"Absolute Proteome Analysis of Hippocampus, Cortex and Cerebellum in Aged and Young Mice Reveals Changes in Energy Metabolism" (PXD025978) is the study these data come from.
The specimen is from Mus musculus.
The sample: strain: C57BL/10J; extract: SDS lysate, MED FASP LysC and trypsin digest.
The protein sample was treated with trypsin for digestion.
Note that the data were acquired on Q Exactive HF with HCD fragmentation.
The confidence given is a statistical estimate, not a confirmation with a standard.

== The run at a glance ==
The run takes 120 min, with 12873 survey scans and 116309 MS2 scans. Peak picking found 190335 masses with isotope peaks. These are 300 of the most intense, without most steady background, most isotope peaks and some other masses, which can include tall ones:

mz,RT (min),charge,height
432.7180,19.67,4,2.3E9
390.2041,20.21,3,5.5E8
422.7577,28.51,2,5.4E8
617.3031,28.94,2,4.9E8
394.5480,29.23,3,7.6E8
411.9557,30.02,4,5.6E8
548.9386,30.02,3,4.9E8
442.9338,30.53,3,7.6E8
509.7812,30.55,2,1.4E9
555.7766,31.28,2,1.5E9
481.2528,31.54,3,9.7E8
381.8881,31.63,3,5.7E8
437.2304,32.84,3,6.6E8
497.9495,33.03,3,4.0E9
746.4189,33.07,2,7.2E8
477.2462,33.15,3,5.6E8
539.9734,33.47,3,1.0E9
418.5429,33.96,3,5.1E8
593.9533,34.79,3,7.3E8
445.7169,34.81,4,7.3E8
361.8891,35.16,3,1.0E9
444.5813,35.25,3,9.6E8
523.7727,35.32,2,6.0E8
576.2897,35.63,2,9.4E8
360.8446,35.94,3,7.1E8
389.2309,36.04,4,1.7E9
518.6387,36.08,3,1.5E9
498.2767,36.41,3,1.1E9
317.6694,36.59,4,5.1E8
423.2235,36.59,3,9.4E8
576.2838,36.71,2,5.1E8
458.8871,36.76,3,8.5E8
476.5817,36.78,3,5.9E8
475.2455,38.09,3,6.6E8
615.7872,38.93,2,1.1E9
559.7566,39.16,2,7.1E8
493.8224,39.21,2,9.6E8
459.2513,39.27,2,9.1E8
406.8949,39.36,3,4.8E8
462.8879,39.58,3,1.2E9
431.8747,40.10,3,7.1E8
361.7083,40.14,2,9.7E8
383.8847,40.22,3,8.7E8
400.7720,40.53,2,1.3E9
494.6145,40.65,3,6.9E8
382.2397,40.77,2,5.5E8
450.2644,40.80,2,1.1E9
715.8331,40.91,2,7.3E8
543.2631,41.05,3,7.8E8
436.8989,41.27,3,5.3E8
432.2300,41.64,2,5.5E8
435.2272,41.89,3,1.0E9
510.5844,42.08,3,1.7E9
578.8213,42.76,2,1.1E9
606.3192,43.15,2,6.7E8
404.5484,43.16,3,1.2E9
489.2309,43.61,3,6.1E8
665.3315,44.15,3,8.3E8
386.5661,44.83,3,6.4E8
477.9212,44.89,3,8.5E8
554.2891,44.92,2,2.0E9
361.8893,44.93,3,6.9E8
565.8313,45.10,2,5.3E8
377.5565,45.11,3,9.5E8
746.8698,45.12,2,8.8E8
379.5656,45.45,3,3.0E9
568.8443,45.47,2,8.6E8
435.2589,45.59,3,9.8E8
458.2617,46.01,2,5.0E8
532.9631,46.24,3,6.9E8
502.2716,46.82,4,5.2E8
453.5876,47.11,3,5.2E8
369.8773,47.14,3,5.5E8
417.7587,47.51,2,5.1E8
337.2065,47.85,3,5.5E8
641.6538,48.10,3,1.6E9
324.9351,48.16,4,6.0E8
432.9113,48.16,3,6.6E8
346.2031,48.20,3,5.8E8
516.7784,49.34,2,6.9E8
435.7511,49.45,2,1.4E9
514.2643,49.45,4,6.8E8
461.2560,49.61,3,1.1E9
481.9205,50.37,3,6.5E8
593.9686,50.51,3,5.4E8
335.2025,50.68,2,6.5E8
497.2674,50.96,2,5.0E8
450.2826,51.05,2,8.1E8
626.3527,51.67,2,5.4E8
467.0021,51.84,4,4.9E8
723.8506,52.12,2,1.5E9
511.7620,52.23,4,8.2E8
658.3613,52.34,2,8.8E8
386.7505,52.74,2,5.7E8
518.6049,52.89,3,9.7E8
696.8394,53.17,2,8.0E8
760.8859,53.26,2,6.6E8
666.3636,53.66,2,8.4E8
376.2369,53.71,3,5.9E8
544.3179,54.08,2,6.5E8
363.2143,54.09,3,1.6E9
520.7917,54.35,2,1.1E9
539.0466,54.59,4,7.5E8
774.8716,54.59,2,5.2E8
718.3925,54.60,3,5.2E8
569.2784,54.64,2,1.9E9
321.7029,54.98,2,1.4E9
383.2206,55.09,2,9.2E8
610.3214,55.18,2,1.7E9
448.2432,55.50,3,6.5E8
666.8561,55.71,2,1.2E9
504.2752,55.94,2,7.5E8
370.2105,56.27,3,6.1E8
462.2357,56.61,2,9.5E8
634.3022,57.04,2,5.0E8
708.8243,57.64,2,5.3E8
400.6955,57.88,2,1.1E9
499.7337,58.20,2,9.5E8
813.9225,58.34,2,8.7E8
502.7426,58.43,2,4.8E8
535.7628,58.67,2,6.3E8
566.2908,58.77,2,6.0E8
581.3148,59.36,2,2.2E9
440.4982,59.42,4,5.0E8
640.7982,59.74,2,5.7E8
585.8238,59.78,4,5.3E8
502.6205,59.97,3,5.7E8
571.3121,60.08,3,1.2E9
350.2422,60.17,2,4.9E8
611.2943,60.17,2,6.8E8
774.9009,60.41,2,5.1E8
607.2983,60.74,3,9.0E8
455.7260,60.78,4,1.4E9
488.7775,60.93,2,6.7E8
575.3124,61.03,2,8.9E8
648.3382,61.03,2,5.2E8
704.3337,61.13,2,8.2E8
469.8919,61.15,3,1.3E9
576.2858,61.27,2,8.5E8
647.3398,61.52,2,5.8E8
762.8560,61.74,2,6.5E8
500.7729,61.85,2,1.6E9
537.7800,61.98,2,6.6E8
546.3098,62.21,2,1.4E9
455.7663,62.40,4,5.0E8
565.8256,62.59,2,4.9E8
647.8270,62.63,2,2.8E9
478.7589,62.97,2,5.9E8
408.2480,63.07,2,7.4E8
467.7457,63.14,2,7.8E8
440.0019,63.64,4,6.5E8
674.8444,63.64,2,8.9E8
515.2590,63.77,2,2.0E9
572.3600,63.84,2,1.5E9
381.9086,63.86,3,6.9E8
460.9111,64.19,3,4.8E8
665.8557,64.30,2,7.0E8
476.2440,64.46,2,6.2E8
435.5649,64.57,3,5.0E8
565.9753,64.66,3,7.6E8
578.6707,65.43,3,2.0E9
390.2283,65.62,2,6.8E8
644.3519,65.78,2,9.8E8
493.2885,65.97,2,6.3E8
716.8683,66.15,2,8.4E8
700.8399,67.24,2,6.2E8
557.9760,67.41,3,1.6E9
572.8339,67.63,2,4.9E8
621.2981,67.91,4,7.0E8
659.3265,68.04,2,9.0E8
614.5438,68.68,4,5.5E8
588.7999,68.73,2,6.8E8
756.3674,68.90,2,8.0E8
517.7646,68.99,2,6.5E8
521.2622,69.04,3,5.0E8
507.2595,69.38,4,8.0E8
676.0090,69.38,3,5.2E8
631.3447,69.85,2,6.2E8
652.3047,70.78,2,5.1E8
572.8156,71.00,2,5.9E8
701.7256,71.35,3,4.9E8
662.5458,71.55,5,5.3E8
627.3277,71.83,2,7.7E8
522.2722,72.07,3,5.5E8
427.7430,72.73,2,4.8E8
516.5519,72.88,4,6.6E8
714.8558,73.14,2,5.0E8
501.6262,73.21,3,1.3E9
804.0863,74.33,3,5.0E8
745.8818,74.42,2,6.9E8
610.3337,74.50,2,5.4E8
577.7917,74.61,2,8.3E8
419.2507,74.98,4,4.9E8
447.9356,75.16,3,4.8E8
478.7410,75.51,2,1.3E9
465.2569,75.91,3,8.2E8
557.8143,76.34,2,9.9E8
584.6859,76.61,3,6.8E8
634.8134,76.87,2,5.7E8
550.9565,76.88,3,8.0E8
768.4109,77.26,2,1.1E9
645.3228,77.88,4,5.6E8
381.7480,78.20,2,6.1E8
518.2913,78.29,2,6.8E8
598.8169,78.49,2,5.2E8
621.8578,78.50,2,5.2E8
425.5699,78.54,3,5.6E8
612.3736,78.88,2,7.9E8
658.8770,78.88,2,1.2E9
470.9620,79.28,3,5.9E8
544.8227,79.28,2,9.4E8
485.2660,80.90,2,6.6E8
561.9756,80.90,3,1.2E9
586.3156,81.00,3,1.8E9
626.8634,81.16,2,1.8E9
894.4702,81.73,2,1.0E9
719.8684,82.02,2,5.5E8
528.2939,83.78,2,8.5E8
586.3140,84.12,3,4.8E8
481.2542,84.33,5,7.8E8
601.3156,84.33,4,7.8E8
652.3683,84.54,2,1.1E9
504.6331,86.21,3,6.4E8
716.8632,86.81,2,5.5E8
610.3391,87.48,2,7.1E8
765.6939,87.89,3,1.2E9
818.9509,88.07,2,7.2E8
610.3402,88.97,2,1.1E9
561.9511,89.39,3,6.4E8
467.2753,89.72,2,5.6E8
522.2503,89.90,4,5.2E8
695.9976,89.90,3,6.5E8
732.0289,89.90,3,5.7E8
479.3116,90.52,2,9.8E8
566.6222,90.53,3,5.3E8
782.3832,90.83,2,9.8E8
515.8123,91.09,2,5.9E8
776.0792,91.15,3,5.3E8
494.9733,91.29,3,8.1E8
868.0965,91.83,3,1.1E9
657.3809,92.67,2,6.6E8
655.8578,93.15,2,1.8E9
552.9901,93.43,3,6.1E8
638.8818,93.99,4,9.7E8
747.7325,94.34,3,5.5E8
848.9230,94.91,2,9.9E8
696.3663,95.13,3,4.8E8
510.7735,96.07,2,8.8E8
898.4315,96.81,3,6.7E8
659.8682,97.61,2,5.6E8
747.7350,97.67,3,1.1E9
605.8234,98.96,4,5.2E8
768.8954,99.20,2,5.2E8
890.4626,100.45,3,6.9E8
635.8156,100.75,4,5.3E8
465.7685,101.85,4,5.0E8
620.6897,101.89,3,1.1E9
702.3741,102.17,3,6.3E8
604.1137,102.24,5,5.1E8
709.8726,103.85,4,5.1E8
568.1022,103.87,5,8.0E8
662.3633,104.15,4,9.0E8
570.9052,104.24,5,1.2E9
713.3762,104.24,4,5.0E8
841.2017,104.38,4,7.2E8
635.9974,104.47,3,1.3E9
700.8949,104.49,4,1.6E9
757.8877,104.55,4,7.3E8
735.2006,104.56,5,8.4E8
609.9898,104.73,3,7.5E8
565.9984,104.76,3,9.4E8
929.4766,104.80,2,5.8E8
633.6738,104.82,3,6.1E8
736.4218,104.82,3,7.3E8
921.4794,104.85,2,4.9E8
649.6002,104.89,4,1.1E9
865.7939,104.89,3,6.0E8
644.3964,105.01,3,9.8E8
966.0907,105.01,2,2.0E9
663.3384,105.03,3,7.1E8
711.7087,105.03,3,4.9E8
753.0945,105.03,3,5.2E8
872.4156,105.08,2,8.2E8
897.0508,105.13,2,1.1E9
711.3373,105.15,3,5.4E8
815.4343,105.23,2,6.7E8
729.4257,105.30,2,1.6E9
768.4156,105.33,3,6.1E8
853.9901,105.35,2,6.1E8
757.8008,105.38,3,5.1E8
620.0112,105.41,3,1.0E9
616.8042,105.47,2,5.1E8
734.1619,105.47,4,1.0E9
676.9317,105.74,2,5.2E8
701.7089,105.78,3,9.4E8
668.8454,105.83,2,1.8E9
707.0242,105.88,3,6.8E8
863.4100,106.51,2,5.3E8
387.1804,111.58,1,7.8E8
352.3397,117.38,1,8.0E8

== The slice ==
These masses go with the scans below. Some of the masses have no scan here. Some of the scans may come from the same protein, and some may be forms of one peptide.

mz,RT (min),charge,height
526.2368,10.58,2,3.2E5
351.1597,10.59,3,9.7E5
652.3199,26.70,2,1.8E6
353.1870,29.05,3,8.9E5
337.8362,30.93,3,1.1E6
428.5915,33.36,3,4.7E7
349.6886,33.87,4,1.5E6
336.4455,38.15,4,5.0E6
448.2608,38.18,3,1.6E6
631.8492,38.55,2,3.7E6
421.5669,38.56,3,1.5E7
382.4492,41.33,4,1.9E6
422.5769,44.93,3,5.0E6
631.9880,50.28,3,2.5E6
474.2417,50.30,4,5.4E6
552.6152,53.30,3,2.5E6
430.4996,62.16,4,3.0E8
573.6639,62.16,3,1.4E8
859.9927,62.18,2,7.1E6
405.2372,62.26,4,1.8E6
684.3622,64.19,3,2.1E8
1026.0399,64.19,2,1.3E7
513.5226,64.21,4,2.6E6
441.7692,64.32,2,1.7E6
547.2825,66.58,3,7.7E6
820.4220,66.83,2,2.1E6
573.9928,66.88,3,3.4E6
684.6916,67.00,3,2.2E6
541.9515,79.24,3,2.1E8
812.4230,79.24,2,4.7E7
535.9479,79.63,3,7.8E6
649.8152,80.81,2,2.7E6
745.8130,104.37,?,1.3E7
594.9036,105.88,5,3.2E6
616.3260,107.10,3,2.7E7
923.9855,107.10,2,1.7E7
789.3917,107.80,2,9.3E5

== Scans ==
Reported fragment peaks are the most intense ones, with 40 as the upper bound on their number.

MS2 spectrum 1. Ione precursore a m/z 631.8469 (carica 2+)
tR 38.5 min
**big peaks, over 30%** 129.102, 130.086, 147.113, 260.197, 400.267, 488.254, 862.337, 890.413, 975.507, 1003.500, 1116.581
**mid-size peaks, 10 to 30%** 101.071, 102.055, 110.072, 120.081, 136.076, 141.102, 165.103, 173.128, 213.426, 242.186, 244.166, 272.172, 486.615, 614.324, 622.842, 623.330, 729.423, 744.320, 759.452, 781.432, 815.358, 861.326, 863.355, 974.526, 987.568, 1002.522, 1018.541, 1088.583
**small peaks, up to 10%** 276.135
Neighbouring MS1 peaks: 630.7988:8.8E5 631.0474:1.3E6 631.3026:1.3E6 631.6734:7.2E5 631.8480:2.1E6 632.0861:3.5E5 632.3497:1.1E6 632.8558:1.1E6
Sequence: FQGGREASGILK
Reliability: fairly confident
Other candidates: -
Source protein: U6 snRNA-associated Sm-like protein LSm7 (Lsm7, Q9CQQ8)
Peaks accounted for:
147.113 → y1+
260.197 → y2+
987.568 → y10+
276.135 → b2+
890.413 → b9+
1003.500 → b10+
1116.581 → b11+
129.102 → y1-H2O+
130.086 → y1-NH3+
242.186 → y2-H2O+
975.507 → a10+
1088.583 → a11+
622.842 → p-H2O++
623.330 → p-NH3++
101.071 → imm. Q
102.055 → imm. E
120.081 → imm. F
Likely interfering peptide: EEREAEAQAAM[+15.9949]EANSEGSLTRPK (4+), giving y2+ 244.166, y3+ 400.267, b6+ 744.320, b7+ 815.358, y9+ 974.526

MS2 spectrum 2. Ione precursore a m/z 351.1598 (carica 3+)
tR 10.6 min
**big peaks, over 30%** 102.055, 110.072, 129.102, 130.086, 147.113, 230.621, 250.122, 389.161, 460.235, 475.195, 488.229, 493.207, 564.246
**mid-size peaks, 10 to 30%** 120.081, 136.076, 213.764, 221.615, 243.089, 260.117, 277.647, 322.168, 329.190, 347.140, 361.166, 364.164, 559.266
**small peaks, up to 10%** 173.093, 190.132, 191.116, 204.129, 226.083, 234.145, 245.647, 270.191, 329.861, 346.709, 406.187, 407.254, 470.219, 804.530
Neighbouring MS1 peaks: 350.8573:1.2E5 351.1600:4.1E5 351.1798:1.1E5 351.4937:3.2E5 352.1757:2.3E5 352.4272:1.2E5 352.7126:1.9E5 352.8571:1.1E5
Sequence: CREVAENCK
Reliability: confident
Other candidates: -
Source protein: Isocitrate dehydrogenase [NAD] subunit alpha, mitochondrial (Idh3a, Q9D6R2)
Peaks accounted for:
147.113 → y1+
250.122 → y2+
364.164 → y3+
493.207 → y4+
564.246 → y5+
260.117 → b2+
389.161 → b3+
488.229 → b4+
559.266 → b5+
129.102 → y1-H2O+
130.086 → y1-NH3+
347.140 → y3-NH3+
475.195 → y4-H2O+
243.089 → b2-NH3+
470.219 → b4-H2O+
361.166 → a3+
460.235 → a4+
102.055 → imm. E

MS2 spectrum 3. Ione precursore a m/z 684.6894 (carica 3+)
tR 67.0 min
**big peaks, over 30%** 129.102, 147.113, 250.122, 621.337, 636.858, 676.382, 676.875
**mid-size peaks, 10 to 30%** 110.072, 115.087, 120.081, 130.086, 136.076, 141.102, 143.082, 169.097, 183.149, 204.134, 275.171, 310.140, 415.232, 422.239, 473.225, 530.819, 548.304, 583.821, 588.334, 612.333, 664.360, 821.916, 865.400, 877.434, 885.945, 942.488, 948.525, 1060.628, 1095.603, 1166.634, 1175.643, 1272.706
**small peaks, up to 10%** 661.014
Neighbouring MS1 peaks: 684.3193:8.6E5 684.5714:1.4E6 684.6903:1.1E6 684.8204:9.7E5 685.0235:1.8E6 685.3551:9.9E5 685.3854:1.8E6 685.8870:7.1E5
Sequence: APIQWEERN[+0.9840]VTAIQGPGGK
Reliability: leaning
Other candidates: APIQWEERNVTAIQ[+0.9840]GPGGK - doubtful
The peaks do not settle the modification site.
Source protein: Isocitrate dehydrogenase [NAD] subunit alpha, mitochondrial (Idh3a, Q9D6R2)
Peaks accounted for, assuming the first:
147.113 → y1+
204.134 → y2+
415.232 → y5+
664.360 → y13++
821.916 → y15++
885.945 → y16++
942.488 → y17++
661.014 → y18+++
169.097 → b2+
129.102 → y1-H2O+
130.086 → y1-NH3+
877.434 → y16-NH3++
141.102 → a2+

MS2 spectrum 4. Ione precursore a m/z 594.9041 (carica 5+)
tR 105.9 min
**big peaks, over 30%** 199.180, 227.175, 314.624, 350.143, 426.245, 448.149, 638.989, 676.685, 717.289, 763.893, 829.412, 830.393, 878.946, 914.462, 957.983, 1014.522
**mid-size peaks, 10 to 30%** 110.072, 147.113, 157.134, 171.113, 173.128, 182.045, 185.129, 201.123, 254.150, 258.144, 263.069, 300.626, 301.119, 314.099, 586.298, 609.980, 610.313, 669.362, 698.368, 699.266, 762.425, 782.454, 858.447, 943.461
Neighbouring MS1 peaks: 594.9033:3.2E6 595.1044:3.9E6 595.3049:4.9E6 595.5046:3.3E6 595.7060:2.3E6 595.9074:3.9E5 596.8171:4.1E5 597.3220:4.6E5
Sequence: DM[+15.9949]ANPTALLLSAVMMLRHMGLFDHAAK
Reliability: confident
Other candidates: -
Source protein: Isocitrate dehydrogenase [NAD] subunit alpha, mitochondrial (Idh3a, Q9D6R2)
Peaks accounted for:
147.113 → y1+
426.245 → y4+
858.447 → y8+
698.368 → y12++
763.893 → y13++
829.412 → y14++
878.946 → y15++
586.298 → y15+++
914.462 → y16++
609.980 → y16+++
957.983 → y17++
638.989 → y17+++
1014.522 → y18++
676.685 → y18+++
263.069 → b2+
448.149 → b4+
717.289 → b7+
943.461 → b9+
201.123 → y2-NH3+
157.134 → AL-CO internal
171.113 → AV internal
185.129 → AL internal
199.180 → LL-CO internal
227.175 → LL internal
258.144 → SAV internal
110.072 → imm. H
610.313 → y16+++ isotope

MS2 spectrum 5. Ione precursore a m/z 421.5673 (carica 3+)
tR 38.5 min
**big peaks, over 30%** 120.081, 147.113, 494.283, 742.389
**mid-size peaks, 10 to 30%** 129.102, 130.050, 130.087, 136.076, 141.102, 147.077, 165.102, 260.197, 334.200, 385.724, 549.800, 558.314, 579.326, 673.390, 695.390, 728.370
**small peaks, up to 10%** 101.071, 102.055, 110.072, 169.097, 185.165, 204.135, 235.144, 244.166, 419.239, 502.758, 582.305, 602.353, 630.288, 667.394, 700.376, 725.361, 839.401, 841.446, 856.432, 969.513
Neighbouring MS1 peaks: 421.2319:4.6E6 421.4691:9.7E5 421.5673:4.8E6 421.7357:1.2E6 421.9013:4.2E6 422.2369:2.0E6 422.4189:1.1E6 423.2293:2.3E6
Sequence: FQGGREASGILK
Reliability: fairly confident
Other candidates: -
Source protein: U6 snRNA-associated Sm-like protein LSm7 (Lsm7, Q9CQQ8)
Peaks accounted for:
147.113 → y1+
260.197 → y2+
494.283 → y10++
558.314 → y11++
129.102 → y1-H2O+
130.087 → y1-NH3+
700.376 → y7-NH3+
549.800 → y11-NH3++
101.071 → imm. Q
102.055 → imm. E
120.081 → imm. F

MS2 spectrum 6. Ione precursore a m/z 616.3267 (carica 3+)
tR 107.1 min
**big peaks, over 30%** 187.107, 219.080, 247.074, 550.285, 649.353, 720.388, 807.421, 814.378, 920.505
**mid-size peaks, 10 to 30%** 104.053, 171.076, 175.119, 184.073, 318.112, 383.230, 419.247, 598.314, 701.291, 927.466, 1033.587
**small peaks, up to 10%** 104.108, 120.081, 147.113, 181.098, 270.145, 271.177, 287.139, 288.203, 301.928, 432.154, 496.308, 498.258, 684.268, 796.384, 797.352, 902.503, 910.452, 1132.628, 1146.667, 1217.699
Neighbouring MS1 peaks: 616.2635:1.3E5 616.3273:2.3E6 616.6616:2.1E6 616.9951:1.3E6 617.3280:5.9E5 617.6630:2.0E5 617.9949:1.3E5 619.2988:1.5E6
Sequence: DMANPTALLLSAVMMLR
Reliability: confident
Other candidates: -
Source protein: Isocitrate dehydrogenase [NAD] subunit alpha, mitochondrial (Idh3a, Q9D6R2)
Peaks accounted for:
175.119 → y1+
288.203 → y2+
419.247 → y3+
550.285 → y4+
649.353 → y5+
720.388 → y6+
807.421 → y7+
920.505 → y8+
1033.587 → y9+
1146.667 → y10+
1217.699 → y11+
247.074 → b2+
318.112 → b3+
432.154 → b4+
701.291 → b7+
814.378 → b8+
927.466 → b9+
271.177 → y2-NH3+
902.503 → y8-H2O+
684.268 → b7-NH3+
797.352 → b8-NH3+
219.080 → a2+
270.145 → PTA internal
383.230 → PTAL internal
104.053 → imm. M

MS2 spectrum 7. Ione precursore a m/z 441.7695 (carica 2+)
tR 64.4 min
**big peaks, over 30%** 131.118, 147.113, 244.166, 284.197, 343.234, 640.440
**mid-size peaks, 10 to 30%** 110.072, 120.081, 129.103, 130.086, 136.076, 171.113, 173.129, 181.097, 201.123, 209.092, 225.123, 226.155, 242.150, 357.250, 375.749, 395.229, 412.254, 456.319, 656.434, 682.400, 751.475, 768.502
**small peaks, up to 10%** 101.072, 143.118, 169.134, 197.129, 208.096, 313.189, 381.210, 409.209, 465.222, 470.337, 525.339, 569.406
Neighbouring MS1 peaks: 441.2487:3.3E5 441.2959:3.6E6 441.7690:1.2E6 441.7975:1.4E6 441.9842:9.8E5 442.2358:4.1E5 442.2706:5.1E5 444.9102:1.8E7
Sequence: EPSLLPVK
Reliability: confident
Other candidates: -
Source protein: Phosphatidylinositol-3,5-bisphosphate 3-phosphatase MTMR6 (Mtmr6, Q8VE11)
Peaks accounted for:
147.113 → y1+
343.234 → y3+
456.319 → y4+
569.406 → y5+
656.434 → y6+
129.103 → y1-H2O+
130.086 → y1-NH3+
209.092 → b2-H2O+
409.209 → b4-H2O+

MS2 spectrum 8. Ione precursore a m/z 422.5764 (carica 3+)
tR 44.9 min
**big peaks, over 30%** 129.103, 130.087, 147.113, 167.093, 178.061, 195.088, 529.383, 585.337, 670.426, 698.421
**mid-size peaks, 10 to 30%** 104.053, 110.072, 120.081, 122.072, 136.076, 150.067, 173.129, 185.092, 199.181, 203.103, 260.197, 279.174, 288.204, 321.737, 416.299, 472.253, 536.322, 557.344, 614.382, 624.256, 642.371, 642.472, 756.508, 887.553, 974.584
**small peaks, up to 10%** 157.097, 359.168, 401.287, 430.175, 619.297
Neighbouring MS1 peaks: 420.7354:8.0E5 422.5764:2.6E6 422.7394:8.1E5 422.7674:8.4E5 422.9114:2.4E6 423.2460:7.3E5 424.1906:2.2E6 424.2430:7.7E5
Sequence: GHPSMNLLLRK
Reliability: confident
Other candidates: -
Source protein: Isocitrate dehydrogenase [NAD] subunit alpha, mitochondrial (Idh3a, Q9D6R2)
Peaks accounted for:
147.113 → y1+
416.299 → y3+
529.383 → y4+
642.472 → y5+
321.737 → y5++
756.508 → y6+
887.553 → y7+
974.584 → y8+
536.322 → y9++
195.088 → b2+
624.256 → b6+
129.103 → y1-H2O+
130.087 → y1-NH3+
167.093 → a2+
157.097 → PS-CO internal
185.092 → PS internal
430.175 → PSMN internal
104.053 → imm. M
110.072 → imm. H

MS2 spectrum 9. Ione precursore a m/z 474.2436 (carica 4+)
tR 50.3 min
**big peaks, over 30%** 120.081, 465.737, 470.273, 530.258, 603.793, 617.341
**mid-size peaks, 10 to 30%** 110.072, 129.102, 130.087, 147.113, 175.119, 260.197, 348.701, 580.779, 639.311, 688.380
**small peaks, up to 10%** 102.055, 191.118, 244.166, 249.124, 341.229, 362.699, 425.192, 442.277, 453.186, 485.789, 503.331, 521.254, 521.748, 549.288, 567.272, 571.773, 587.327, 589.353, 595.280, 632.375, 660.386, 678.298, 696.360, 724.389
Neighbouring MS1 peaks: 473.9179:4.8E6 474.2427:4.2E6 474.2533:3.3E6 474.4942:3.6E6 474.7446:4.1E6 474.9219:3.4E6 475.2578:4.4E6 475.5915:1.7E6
Sequence: RIAEFAFEYARNNHR
Reliability: confident
Other candidates: -
Source protein: Isocitrate dehydrogenase [NAD] subunit alpha, mitochondrial (Idh3a, Q9D6R2)
Peaks accounted for:
175.119 → y1+
696.360 → y5+
465.737 → y7++
530.258 → y8++
603.793 → y9++
639.311 → y10++
341.229 → b3+
470.273 → b4+
617.341 → b5+
688.380 → b6+
521.254 → y8-H2O++
521.748 → y8-NH3++
595.280 → y9-NH3++
442.277 → a4+
660.386 → a6+
102.055 → imm. E
110.072 → imm. H
120.081 → imm. F

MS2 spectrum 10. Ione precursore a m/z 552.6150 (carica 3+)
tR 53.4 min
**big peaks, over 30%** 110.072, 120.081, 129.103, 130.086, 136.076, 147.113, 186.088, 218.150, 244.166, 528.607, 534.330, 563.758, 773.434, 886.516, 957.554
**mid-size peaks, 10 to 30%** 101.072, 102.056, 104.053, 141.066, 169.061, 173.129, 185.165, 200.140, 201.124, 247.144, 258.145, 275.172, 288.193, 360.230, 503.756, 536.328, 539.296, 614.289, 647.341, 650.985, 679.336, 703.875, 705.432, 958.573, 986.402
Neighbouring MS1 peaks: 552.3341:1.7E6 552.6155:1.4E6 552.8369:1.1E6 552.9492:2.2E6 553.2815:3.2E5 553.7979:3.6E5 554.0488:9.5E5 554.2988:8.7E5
Sequence: ANIM[+15.9949]RM[+15.9949]SDGLFLQK
Reliability: fairly confident
Other candidates: -
Source protein: Isocitrate dehydrogenase [NAD] subunit alpha, mitochondrial (Idh3a, Q9D6R2)
Peaks accounted for:
147.113 → y1+
275.172 → y2+
705.432 → y6+
679.336 → y11++
186.088 → b2+
129.103 → y1-H2O+
130.086 → y1-NH3+
258.145 → y2-NH3+
169.061 → b2-NH3+
101.072 → imm. Q
104.053 → imm. M
120.081 → imm. F

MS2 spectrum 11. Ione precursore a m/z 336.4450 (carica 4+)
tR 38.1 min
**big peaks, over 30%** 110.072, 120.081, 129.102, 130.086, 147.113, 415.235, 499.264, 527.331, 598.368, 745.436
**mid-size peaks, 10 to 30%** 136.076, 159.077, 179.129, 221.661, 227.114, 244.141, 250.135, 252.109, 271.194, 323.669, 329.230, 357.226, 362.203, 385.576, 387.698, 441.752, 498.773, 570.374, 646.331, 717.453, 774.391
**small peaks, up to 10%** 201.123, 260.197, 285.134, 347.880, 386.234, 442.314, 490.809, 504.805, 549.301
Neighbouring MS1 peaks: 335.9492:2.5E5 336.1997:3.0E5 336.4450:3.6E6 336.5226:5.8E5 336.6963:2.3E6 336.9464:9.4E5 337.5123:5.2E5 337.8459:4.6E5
Sequence: VSRLLGAFHNTK
Reliability: confident
Other candidates: -
Source protein: Isocitrate dehydrogenase [NAD] subunit alpha, mitochondrial (Idh3a, Q9D6R2)
Peaks accounted for:
147.113 → y1+
362.203 → y3+
499.264 → y4+
250.135 → y4++
646.331 → y5+
323.669 → y5++
774.391 → y7+
387.698 → y7++
415.235 → y11+++
129.102 → y1-H2O+
130.086 → y1-NH3+
244.141 → SR internal
252.109 → HN internal
285.134 → FH internal
357.226 → SRL internal
110.072 → imm. H
120.081 → imm. F

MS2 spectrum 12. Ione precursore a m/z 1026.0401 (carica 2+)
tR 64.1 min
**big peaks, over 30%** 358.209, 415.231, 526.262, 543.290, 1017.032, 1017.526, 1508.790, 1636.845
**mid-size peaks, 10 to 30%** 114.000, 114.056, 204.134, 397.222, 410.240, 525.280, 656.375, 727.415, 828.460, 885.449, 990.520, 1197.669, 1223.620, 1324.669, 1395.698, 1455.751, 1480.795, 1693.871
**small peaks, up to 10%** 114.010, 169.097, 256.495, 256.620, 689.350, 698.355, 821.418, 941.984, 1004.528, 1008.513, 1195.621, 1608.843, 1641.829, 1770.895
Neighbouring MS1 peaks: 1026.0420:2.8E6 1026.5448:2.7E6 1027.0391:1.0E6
Sequence: APIQWEERNVTAIQGPGGK
Reliability: confident
Other candidates: -
Source protein: Isocitrate dehydrogenase [NAD] subunit alpha, mitochondrial (Idh3a, Q9D6R2)
Peaks accounted for:
204.134 → y2+
358.209 → y4+
415.231 → y5+
543.290 → y6+
656.375 → y7+
727.415 → y8+
828.460 → y9+
1197.669 → y12+
1455.751 → y14+
1641.829 → y15+
821.418 → y15++
885.449 → y16++
941.984 → y17++
990.520 → y18++
169.097 → b2+
410.240 → b4+
1223.620 → b10+
1324.669 → b11+
1395.698 → b12+
698.355 → b12++
1508.790 → b13+
1636.845 → b14+
1693.871 → b15+
526.262 → y6-NH3+
689.350 → b12-H2O++
1195.621 → a10+
1480.795 → a13+
1608.843 → a14+
1017.032 → p-H2O++
1017.526 → p-NH3++
525.280 → PIQW internal

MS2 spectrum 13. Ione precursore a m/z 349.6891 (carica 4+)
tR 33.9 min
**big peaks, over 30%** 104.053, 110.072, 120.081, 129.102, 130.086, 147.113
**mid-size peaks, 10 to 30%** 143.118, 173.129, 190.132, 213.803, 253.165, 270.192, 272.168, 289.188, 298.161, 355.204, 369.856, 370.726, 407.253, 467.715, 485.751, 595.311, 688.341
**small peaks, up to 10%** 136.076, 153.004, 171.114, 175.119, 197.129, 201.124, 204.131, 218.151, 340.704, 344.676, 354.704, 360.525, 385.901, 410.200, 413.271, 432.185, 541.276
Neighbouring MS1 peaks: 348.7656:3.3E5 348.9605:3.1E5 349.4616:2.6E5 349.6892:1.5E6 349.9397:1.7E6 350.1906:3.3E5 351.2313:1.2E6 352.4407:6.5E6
Sequence: LRHMGLFDHAAK
Reliability: confident
Other candidates: -
Source protein: Isocitrate dehydrogenase [NAD] subunit alpha, mitochondrial (Idh3a, Q9D6R2)
Peaks accounted for:
147.113 → y1+
218.151 → y2+
289.188 → y3+
541.276 → y5+
688.341 → y6+
344.676 → y6++
270.192 → b2+
407.253 → b3+
204.131 → b3++
595.311 → b5+
298.161 → b5++
354.704 → b6++
485.751 → b8++
369.856 → b9+++
129.102 → y1-H2O+
130.086 → y1-NH3+
201.124 → y2-NH3+
253.165 → b2-NH3+
143.118 → GL-CO internal
171.114 → GL internal
104.053 → imm. M
110.072 → imm. H
120.081 → imm. F

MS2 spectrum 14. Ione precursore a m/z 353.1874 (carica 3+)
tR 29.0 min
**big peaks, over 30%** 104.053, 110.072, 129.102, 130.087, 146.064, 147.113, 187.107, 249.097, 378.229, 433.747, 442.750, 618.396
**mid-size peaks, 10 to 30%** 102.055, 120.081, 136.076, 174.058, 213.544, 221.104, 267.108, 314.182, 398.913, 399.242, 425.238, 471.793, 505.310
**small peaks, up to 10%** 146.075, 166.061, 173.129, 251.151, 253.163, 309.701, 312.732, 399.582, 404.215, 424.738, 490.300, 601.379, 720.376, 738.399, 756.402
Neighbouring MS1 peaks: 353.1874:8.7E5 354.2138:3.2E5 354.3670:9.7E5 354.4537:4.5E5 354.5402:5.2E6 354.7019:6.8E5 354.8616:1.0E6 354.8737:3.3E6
Sequence: [+42.0106]-MEHIRTTK
Reliability: confident
Other candidates: -
Source protein: Phosphatidylinositol-3,5-bisphosphate 3-phosphatase MTMR6 (Mtmr6, Q8VE11)
Peaks accounted for:
147.113 → y1+
505.310 → y4+
618.396 → y5+
309.701 → y5++
378.229 → y6++
442.750 → y7++
174.058 → b1+
129.102 → y1-H2O+
130.087 → y1-NH3+
433.747 → y7-H2O++
146.064 → a1+
249.097 → EH-H2O internal
251.151 → HI internal
267.108 → EH internal
102.055 → imm. E
104.053 → imm. M
110.072 → imm. H

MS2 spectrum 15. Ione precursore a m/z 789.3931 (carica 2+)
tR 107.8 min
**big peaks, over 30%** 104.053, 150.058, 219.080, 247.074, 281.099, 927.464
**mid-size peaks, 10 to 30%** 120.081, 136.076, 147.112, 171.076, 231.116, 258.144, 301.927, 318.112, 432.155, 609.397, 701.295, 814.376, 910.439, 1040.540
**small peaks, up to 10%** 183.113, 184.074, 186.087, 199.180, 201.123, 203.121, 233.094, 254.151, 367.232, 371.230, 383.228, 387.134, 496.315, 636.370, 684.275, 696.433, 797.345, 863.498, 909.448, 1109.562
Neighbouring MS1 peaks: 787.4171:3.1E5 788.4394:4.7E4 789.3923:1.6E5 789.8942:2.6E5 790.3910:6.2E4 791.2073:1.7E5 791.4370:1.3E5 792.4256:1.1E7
Against scan 6, this peptide measures about 269.19 Da lighter. Recurring here: scan 6's b2+, b3+, b4+, b7+, b8+ and b9+. Moved by the same mass: that scan's y3+ to 150.058 (y1+ here), y4+ to 281.099 (y2+ here).
Sequence: DMANPTALLLSAVMM
Reliability: confident
Other candidates: -
Source protein: Isocitrate dehydrogenase [NAD] subunit alpha, mitochondrial (Idh3a, Q9D6R2)
Peaks accounted for:
150.058 → y1+
281.099 → y2+
247.074 → b2+
318.112 → b3+
432.155 → b4+
701.295 → b7+
814.376 → b8+
927.464 → b9+
1040.540 → b10+
797.345 → b8-NH3+
909.448 → b9-H2O+
910.439 → b9-NH3+
1109.562 → b11-H2O+
219.080 → a2+
183.113 → LS-H2O internal
186.087 → AN internal
201.123 → LS internal
203.121 → VM-CO internal
231.116 → VM internal
258.144 → SAV internal
371.230 → LSAV internal
383.228 → PTAL internal
496.315 → PTALL internal
609.397 → PTALLL internal
104.053 → imm. M

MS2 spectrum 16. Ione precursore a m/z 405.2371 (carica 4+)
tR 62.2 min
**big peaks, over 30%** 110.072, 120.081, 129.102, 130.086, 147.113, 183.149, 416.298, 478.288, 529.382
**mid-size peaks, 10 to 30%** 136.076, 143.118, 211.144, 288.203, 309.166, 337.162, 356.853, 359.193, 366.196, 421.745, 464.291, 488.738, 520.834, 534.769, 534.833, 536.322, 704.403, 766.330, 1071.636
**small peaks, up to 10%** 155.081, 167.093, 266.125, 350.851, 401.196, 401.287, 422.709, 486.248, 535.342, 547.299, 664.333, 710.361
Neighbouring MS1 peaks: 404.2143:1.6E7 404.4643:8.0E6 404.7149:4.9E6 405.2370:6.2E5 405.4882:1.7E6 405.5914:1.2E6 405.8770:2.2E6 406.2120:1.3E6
Against scan 8, the neutral mass is about 352.21 Da heavier. Recurring here: scan 8's y1+, y3+, y4+ and y9++. Moved by the same mass: scan 8's b2+ to 547.299 (b6+ here).
Sequence: PIAAGHPSMNLLLRK
Reliability: confident
Other candidates: -
Source protein: Isocitrate dehydrogenase [NAD] subunit alpha, mitochondrial (Idh3a, Q9D6R2)
Peaks accounted for:
147.113 → y1+
416.298 → y3+
529.382 → y4+
1071.636 → y9+
536.322 → y9++
704.403 → y13++
211.144 → b2+
547.299 → b6+
366.196 → b8++
488.738 → b10++
129.102 → y1-H2O+
130.086 → y1-NH3+
422.709 → b9-H2O++
183.149 → a2+
266.125 → AGH internal
337.162 → AAGH internal
110.072 → imm. H

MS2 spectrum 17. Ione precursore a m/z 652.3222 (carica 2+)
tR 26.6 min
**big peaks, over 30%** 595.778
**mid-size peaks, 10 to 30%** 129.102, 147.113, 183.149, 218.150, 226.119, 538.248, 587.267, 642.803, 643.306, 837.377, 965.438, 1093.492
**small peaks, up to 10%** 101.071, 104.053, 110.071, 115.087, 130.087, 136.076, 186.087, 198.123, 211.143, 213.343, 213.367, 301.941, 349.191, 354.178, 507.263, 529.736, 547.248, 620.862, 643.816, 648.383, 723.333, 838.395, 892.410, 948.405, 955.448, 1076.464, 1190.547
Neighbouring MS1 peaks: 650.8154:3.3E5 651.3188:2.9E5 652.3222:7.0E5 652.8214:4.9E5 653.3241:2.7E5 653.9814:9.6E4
Sequence: IPQQNSESAMAK
Reliability: confident
Other candidates: -
Source protein: Polyadenylate-binding protein-interacting protein 1 (Paip1, Q8VE62)
Peaks accounted for:
147.113 → y1+
218.150 → y2+
349.191 → y3+
507.263 → y5+
723.333 → y7+
837.377 → y8+
965.438 → y9+
1093.492 → y10+
547.248 → y10++
1190.547 → y11+
595.778 → y11++
211.143 → b2+
955.448 → b9+
129.102 → y1-H2O+
130.087 → y1-NH3+
948.405 → y9-NH3+
1076.464 → y10-NH3+
538.248 → y10-H2O++
587.267 → y11-NH3++
183.149 → a2+
643.306 → p-H2O++
198.123 → PQ-CO internal
226.119 → PQ internal
354.178 → PQQ internal
101.071 → imm. Q
104.053 → imm. M

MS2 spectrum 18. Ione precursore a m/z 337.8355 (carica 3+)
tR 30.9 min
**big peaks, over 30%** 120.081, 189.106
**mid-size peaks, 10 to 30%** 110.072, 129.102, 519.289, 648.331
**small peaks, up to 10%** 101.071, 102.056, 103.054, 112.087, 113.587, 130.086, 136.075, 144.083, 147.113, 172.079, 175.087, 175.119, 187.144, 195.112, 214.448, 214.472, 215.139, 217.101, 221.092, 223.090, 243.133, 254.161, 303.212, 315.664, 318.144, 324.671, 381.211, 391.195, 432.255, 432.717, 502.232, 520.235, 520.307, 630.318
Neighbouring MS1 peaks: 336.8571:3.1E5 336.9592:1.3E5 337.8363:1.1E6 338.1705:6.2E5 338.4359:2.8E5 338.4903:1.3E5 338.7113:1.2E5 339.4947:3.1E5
Sequence: FCLESERK
Reliability: confident
Other candidates: -
Source protein: Polyadenylate-binding protein-interacting protein 1 (Paip1, Q8VE62)
Peaks accounted for:
147.113 → y1+
303.212 → y2+
432.255 → y3+
519.289 → y4+
648.331 → y5+
324.671 → y5++
381.211 → y6++
432.717 → y7++
129.102 → y1-H2O+
130.086 → y1-NH3+
630.318 → y5-H2O+
315.664 → y5-H2O++
223.090 → a2+
189.106 → CL-CO internal
215.139 → LE-CO internal
217.101 → CL internal
243.133 → LE internal
102.056 → imm. E
112.087 → imm. R-NH3
120.081 → imm. F

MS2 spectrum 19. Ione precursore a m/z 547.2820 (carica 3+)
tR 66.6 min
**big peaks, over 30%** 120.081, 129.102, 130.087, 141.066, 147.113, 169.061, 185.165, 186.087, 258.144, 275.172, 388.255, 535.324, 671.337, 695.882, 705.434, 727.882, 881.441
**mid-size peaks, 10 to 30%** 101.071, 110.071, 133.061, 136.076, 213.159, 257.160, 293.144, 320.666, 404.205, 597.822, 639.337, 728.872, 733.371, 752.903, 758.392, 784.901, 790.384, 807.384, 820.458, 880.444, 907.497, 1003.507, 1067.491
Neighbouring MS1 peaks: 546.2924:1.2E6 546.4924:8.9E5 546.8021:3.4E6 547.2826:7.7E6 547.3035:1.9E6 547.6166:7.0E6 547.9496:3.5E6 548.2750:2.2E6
Against scan 10, this peptide measures about 16.00 Da lighter. Shared peaks include that scan's b2+, y1+, y2+ and y6+. Shifted by that mass, divided by the ion's charge: scan 10's y11++ to 671.337.
Sequence: ANIM[+15.9949]RMSDGLFLQK
Reliability: leaning
Other candidates: ANIMRM[+15.9949]SDGLFLQK - doubtful
The peaks do not settle the modification site.
Source protein: Isocitrate dehydrogenase [NAD] subunit alpha, mitochondrial (Idh3a, Q9D6R2)
Peaks accounted for, assuming the first:
147.113 → y1+
275.172 → y2+
388.255 → y3+
535.324 → y4+
705.434 → y6+
820.458 → y7+
907.497 → y8+
597.822 → y10++
671.337 → y11++
727.882 → y12++
784.901 → y13++
186.087 → b2+
129.102 → y1-H2O+
130.087 → y1-NH3+
257.160 → y2-H2O+
258.144 → y2-NH3+
639.337 → y11-CH4SO++
695.882 → y12-CH4SO++
752.903 → y13-CH4SO++
169.061 → b2-NH3+
293.144 → b5-NH3++
101.071 → imm. Q
120.081 → imm. F

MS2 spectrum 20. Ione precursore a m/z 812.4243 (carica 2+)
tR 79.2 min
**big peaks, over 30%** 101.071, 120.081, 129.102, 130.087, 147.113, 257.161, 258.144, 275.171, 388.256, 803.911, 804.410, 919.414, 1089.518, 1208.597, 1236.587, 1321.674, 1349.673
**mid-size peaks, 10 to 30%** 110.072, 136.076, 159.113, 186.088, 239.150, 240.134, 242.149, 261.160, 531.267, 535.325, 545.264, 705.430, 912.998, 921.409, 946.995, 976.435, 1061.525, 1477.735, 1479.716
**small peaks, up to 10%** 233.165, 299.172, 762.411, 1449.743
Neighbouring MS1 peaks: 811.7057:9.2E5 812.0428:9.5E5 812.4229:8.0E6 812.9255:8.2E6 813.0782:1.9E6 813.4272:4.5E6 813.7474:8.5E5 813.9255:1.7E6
Compared with scan 10, this peptide measures about 31.99 Da lighter. The peaks in common include scan 10's b2+, y1+, y2+ and y6+.
Sequence: ANIMRMSDGLFLQK
Reliability: confident
Other candidates: -
Source protein: Isocitrate dehydrogenase [NAD] subunit alpha, mitochondrial (Idh3a, Q9D6R2)
Peaks accounted for:
147.113 → y1+
275.171 → y2+
388.256 → y3+
535.325 → y4+
705.430 → y6+
186.088 → b2+
299.172 → b3+
919.414 → b8+
976.435 → b9+
1089.518 → b10+
545.264 → b10++
1236.587 → b11+
1349.673 → b12+
1477.735 → b13+
129.102 → y1-H2O+
130.087 → y1-NH3+
257.161 → y2-H2O+
258.144 → y2-NH3+
1061.525 → a10+
1208.597 → a11+
1321.674 → a12+
1449.743 → a13+
803.911 → p-NH3++
233.165 → LF-CO internal
242.149 → LQ internal
261.160 → LF internal
101.071 → imm. Q
120.081 → imm. F
804.410 → p-NH3++ isotope

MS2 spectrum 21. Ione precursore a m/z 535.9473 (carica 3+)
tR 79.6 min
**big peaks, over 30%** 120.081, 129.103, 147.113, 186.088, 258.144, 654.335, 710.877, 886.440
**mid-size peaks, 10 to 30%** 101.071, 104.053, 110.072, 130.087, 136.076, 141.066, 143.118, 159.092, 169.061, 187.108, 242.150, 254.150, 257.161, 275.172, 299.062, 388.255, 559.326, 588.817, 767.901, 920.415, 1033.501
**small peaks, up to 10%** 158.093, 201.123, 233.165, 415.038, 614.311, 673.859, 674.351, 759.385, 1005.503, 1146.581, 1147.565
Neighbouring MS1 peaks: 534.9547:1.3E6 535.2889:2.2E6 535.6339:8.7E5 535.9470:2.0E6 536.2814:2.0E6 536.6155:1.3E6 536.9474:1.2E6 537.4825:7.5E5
Against scan 20, this peptide measures about 18.01 Da lighter. The peaks in common include that scan's b2+, y1+, y2+ and y3+.
Sequence: ANIMRMSD[-18.0106]GLFLQK
Reliability: tentative
Other candidates: ANIMRMS[-18.0106]DGLFLQK - doubtful
The peaks do not settle the modification site.
Source protein: Isocitrate dehydrogenase [NAD] subunit alpha, mitochondrial (Idh3a, Q9D6R2)
Peaks accounted for, assuming the first:
147.113 → y1+
275.172 → y2+
388.255 → y3+
588.817 → y10++
654.335 → y11++
710.877 → y12++
767.901 → y13++
186.088 → b2+
129.103 → y1-H2O+
130.087 → y1-NH3+
257.161 → y2-H2O+
258.144 → y2-NH3+
759.385 → y13-NH3++
169.061 → b2-NH3+
158.093 → a2+
242.150 → LQ internal
101.071 → imm. Q
104.053 → imm. M
120.081 → imm. F

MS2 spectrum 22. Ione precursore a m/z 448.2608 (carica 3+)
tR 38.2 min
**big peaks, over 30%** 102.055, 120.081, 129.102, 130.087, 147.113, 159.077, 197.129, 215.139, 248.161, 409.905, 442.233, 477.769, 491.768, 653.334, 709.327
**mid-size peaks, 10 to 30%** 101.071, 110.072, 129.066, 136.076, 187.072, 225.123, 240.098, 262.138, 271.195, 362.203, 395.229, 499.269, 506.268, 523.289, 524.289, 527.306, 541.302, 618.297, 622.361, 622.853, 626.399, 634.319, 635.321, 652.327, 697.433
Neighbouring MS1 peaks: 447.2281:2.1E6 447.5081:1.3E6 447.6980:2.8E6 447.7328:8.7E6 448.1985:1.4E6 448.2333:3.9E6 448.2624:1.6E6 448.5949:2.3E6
Sequence: VSRLLGAFHNTK
Reliability: confident
Other candidates: -
Source protein: Isocitrate dehydrogenase [NAD] subunit alpha, mitochondrial (Idh3a, Q9D6R2)
Peaks accounted for:
147.113 → y1+
248.161 → y2+
362.203 → y3+
626.399 → b6+
697.433 → b7+
129.102 → y1-H2O+
130.087 → y1-NH3+
110.072 → imm. H
120.081 → imm. F

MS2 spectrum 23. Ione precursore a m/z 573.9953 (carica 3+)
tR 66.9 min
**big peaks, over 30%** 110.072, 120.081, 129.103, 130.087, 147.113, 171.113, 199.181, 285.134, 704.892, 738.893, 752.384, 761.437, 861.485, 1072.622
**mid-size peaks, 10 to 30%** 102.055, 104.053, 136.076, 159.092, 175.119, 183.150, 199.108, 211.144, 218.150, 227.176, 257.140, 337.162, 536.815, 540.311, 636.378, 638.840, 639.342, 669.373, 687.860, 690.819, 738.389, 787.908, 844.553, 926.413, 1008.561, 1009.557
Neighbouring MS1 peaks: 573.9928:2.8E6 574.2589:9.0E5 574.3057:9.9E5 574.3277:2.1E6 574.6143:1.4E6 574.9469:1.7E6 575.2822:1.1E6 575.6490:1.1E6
Sequence: TPIAAGHPSMN[+0.9840]LLLRK
Reliability: leaning
Other candidates: -
Source protein: Isocitrate dehydrogenase [NAD] subunit alpha, mitochondrial (Idh3a, Q9D6R2), if the peptide is right
Peaks accounted for:
147.113 → y1+
1072.622 → y9+
536.815 → y9++
669.373 → y12++
704.892 → y13++
761.437 → y14++
540.311 → y15+++
199.108 → b2+
129.103 → y1-H2O+
130.087 → y1-NH3+
171.113 → a2+
337.162 → AAGH internal
104.053 → imm. M
110.072 → imm. H

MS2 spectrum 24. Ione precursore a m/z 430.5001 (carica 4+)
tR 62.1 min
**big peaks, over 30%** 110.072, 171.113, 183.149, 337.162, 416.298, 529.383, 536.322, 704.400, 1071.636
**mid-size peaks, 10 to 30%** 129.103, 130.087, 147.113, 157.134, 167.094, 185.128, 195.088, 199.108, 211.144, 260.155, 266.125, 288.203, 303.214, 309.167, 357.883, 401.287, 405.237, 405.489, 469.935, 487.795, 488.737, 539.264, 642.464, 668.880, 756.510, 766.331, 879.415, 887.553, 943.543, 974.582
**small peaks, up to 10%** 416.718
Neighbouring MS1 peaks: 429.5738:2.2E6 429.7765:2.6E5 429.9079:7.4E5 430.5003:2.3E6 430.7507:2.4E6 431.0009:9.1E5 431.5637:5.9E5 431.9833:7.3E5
Relative to scan 16, the neutral mass is about 101.05 Da heavier. Recurring here: scan 16's y1+, y3+, y4+, y9+, y9++ and y13++. Shifted by that mass, divided by the ion's charge: that scan's b8++ to 416.718 (b9++ here), b10++ to 539.264 (b11++ here).
Sequence: TPIAAGHPSMNLLLRK
Reliability: confident
Other candidates: -
Source protein: Isocitrate dehydrogenase [NAD] subunit alpha, mitochondrial (Idh3a, Q9D6R2)
Peaks accounted for:
147.113 → y1+
303.214 → y2+
416.298 → y3+
529.383 → y4+
642.464 → y5+
756.510 → y6+
887.553 → y7+
974.582 → y8+
487.795 → y8++
1071.636 → y9+
536.322 → y9++
357.883 → y9+++
668.880 → y12++
704.400 → y13++
469.935 → y13+++
405.237 → y15++++
199.108 → b2+
416.718 → b9++
539.264 → b11++
129.103 → y1-H2O+
130.087 → y1-NH3+
171.113 → a2+
157.134 → IA-CO internal
167.094 → GH-CO internal
183.149 → PI-CO internal
185.128 → IA internal
195.088 → GH internal
211.144 → PI internal
266.125 → AGH internal
337.162 → AAGH internal
110.072 → imm. H
405.489 → y15++++ isotope

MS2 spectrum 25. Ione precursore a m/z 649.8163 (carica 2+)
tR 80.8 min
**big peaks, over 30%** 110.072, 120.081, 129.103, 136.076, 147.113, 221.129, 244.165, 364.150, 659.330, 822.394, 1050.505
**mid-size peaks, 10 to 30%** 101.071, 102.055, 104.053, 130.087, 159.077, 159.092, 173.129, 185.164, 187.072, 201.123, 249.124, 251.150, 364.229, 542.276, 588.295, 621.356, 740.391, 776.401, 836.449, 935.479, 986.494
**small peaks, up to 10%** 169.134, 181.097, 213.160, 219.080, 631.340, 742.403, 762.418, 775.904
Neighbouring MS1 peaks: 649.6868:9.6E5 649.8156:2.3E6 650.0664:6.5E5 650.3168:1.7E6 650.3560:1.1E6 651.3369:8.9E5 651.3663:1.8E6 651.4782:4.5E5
Sequence: TFDLYANVRPC
Reliability: confident
Other candidates: -
Source protein: Isocitrate dehydrogenase [NAD] subunit alpha, mitochondrial (Idh3a, Q9D6R2)
Peaks accounted for:
219.080 → y2+
588.295 → y5+
659.330 → y6+
822.394 → y7+
935.479 → y8+
1050.505 → y9+
249.124 → b2+
364.150 → b3+
221.129 → a2+
120.081 → imm. F
136.076 → imm. Y

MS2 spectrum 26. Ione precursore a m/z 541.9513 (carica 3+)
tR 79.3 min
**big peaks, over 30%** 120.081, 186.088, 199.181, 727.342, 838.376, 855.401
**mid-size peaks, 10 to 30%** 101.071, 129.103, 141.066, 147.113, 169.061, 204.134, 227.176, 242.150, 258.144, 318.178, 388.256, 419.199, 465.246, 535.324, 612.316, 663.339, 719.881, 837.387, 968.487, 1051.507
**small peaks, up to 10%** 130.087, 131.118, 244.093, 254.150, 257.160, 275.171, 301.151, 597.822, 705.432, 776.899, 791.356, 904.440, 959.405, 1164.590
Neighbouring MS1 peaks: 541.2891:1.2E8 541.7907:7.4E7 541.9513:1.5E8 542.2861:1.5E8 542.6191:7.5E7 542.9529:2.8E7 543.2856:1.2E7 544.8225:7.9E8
Same neutral mass as scan 20, at another charge and at about the same time. Recurring here: that scan's b2+, y1+, y2+, y3+, y4+ and y6+.
Sequence: ANIMRMSDGLFLQK
Reliability: confident
Other candidates: -
Source protein: Isocitrate dehydrogenase [NAD] subunit alpha, mitochondrial (Idh3a, Q9D6R2)
Peaks accounted for:
147.113 → y1+
275.171 → y2+
388.256 → y3+
535.324 → y4+
705.432 → y6+
597.822 → y10++
663.339 → y11++
719.881 → y12++
776.899 → y13++
186.088 → b2+
129.103 → y1-H2O+
130.087 → y1-NH3+
257.160 → y2-H2O+
258.144 → y2-NH3+
169.061 → b2-NH3+
959.405 → b9-NH3+
101.071 → imm. Q
120.081 → imm. F
Likely interfering peptide: LLQDFFNGK (2+), giving y2+ 204.134, b2+ 227.176, y3+ 318.178, y4+ 465.246, y5+ 612.316, y6+ 727.342, y7+ 855.401, y8+ 968.487

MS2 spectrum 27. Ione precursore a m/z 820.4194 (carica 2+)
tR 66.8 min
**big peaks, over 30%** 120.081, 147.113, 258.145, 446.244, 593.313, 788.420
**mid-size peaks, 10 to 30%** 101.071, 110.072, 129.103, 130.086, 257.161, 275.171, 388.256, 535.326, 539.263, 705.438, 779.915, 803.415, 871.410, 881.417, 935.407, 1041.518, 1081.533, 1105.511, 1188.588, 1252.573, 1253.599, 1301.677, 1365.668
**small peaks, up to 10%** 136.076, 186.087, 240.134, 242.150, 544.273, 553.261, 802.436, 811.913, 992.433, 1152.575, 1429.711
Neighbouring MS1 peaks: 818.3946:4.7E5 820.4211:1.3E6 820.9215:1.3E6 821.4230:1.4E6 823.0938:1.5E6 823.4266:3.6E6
Compared with scan 10, the neutral mass is about 16.00 Da lighter. Recurring here: scan 10's b2+, y1+ and y2+.
Sequence: ANIM[+15.9949]RMSDGLFLQK
Reliability: tentative
Other candidates: ANIMRM[+15.9949]SDGLFLQK - tentative
The peaks do not settle the modification site.
Source protein: Isocitrate dehydrogenase [NAD] subunit alpha, mitochondrial (Idh3a, Q9D6R2)
Peaks accounted for, assuming the first:
147.113 → y1+
275.171 → y2+
388.256 → y3+
535.326 → y4+
186.087 → b2+
935.407 → b8+
992.433 → b9+
1105.511 → b10+
553.261 → b10++
1252.573 → b11+
1365.668 → b12+
129.103 → y1-H2O+
130.086 → y1-NH3+
257.161 → y2-H2O+
258.145 → y2-NH3+
871.410 → b8-CH4SO+
1041.518 → b10-CH4SO+
1188.588 → b11-CH4SO+
1301.677 → b12-CH4SO+
788.420 → p-CH4SO++
811.913 → p-NH3++
242.150 → LQ internal
101.071 → imm. Q
120.081 → imm. F

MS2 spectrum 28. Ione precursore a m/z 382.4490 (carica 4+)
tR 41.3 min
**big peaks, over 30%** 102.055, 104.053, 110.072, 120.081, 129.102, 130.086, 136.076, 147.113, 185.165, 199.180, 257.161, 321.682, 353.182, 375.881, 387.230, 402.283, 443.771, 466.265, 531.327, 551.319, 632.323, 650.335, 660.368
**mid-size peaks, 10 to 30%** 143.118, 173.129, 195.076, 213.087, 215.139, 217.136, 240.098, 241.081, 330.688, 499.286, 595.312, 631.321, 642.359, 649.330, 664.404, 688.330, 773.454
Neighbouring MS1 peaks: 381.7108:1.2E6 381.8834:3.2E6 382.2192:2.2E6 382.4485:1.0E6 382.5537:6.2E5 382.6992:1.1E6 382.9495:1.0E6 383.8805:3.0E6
Sequence: MLRHMGLFDHAAK
Reliability: tentative
Other candidates: -
Source protein: Isocitrate dehydrogenase [NAD] subunit alpha, mitochondrial (Idh3a, Q9D6R2), if the peptide is right
Peaks accounted for:
147.113 → y1+
688.330 → y6+
129.102 → y1-H2O+
130.086 → y1-NH3+
217.136 → a2+
104.053 → imm. M
110.072 → imm. H
120.081 → imm. F

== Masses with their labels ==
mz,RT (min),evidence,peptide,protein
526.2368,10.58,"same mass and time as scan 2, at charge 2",CREVAENCK,Idh3a
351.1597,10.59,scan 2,CREVAENCK,Idh3a
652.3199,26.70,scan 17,IPQQNSESAMAK,Paip1
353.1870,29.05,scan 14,[+42.0106]-MEHIRTTK,Mtmr6
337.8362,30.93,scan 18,FCLESERK,Paip1
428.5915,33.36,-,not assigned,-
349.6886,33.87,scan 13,LRHMGLFDHAAK,Idh3a
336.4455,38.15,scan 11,VSRLLGAFHNTK,Idh3a
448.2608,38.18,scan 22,VSRLLGAFHNTK,Idh3a
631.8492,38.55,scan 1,FQGGREASGILK,Lsm7
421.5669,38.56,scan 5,FQGGREASGILK,Lsm7
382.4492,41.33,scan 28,MLRHMGLFDHAAK (uncertain),"Idh3a, if the peptide is right"
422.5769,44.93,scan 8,GHPSMNLLLRK,Idh3a
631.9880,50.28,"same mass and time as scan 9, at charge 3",RIAEFAFEYARNNHR,Idh3a
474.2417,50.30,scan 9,RIAEFAFEYARNNHR,Idh3a
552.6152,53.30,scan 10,ANIM[+15.9949]RM[+15.9949]SDGLFLQK,Idh3a
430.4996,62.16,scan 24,TPIAAGHPSMNLLLRK,Idh3a
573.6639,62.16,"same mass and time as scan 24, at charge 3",TPIAAGHPSMNLLLRK,Idh3a
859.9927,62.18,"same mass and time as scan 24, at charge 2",TPIAAGHPSMNLLLRK,Idh3a
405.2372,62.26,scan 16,PIAAGHPSMNLLLRK,Idh3a
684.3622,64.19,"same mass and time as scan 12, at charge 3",APIQWEERNVTAIQGPGGK,Idh3a
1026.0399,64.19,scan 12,APIQWEERNVTAIQGPGGK,Idh3a
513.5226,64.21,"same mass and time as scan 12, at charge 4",APIQWEERNVTAIQGPGGK,Idh3a
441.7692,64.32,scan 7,EPSLLPVK,Mtmr6
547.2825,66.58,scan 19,ANIM[+15.9949]RMSDGLFLQK (site uncertain),Idh3a
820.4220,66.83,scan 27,ANIM[+15.9949]RMSDGLFLQK (site uncertain),Idh3a
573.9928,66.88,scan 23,TPIAAGHPSMN[+0.9840]LLLRK (uncertain),"Idh3a, if the peptide is right"
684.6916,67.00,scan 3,APIQWEERN[+0.9840]VTAIQGPGGK (site uncertain),Idh3a
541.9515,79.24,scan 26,ANIMRMSDGLFLQK,Idh3a
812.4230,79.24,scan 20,ANIMRMSDGLFLQK,Idh3a
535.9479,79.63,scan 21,ANIMRMSD[-18.0106]GLFLQK (site uncertain),Idh3a
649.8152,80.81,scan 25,TFDLYANVRPC,Idh3a
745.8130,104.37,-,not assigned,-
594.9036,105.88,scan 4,DM[+15.9949]ANPTALLLSAVMMLRHMGLFDHAAK,Idh3a
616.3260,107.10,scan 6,DMANPTALLLSAVMMLR,Idh3a
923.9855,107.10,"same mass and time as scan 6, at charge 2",DMANPTALLLSAVMMLR,Idh3a
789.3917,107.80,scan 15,DMANPTALLLSAVMM,Idh3a

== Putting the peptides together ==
- Scans 2, 3, 4, 6, 8, 9, 10, 11, 12, 13, 15, 16, 19, 20, 21, 22, 24, 25, 26 and 27: 13 peptides of Isocitrate dehydrogenase [NAD] subunit alpha, mitochondrial (Idh3a, Q9D6R2). These scans cover residues 10-21, 59-77, 101-127, 178-192, 201-223 and 300-326 of its 366 residues. Scans 23 and 28 may belong here too.
- Scans 7 and 14: 2 peptides of Phosphatidylinositol-3,5-bisphosphate 3-phosphatase MTMR6 (Mtmr6, Q8VE11). These scans cover residues 1-8 and 568-575 of its 617 residues.
- Scans 17 and 18: 2 peptides of Polyadenylate-binding protein-interacting protein 1 (Paip1, Q8VE62). These scans cover residues 25-36 and 390-397 of its 400 residues.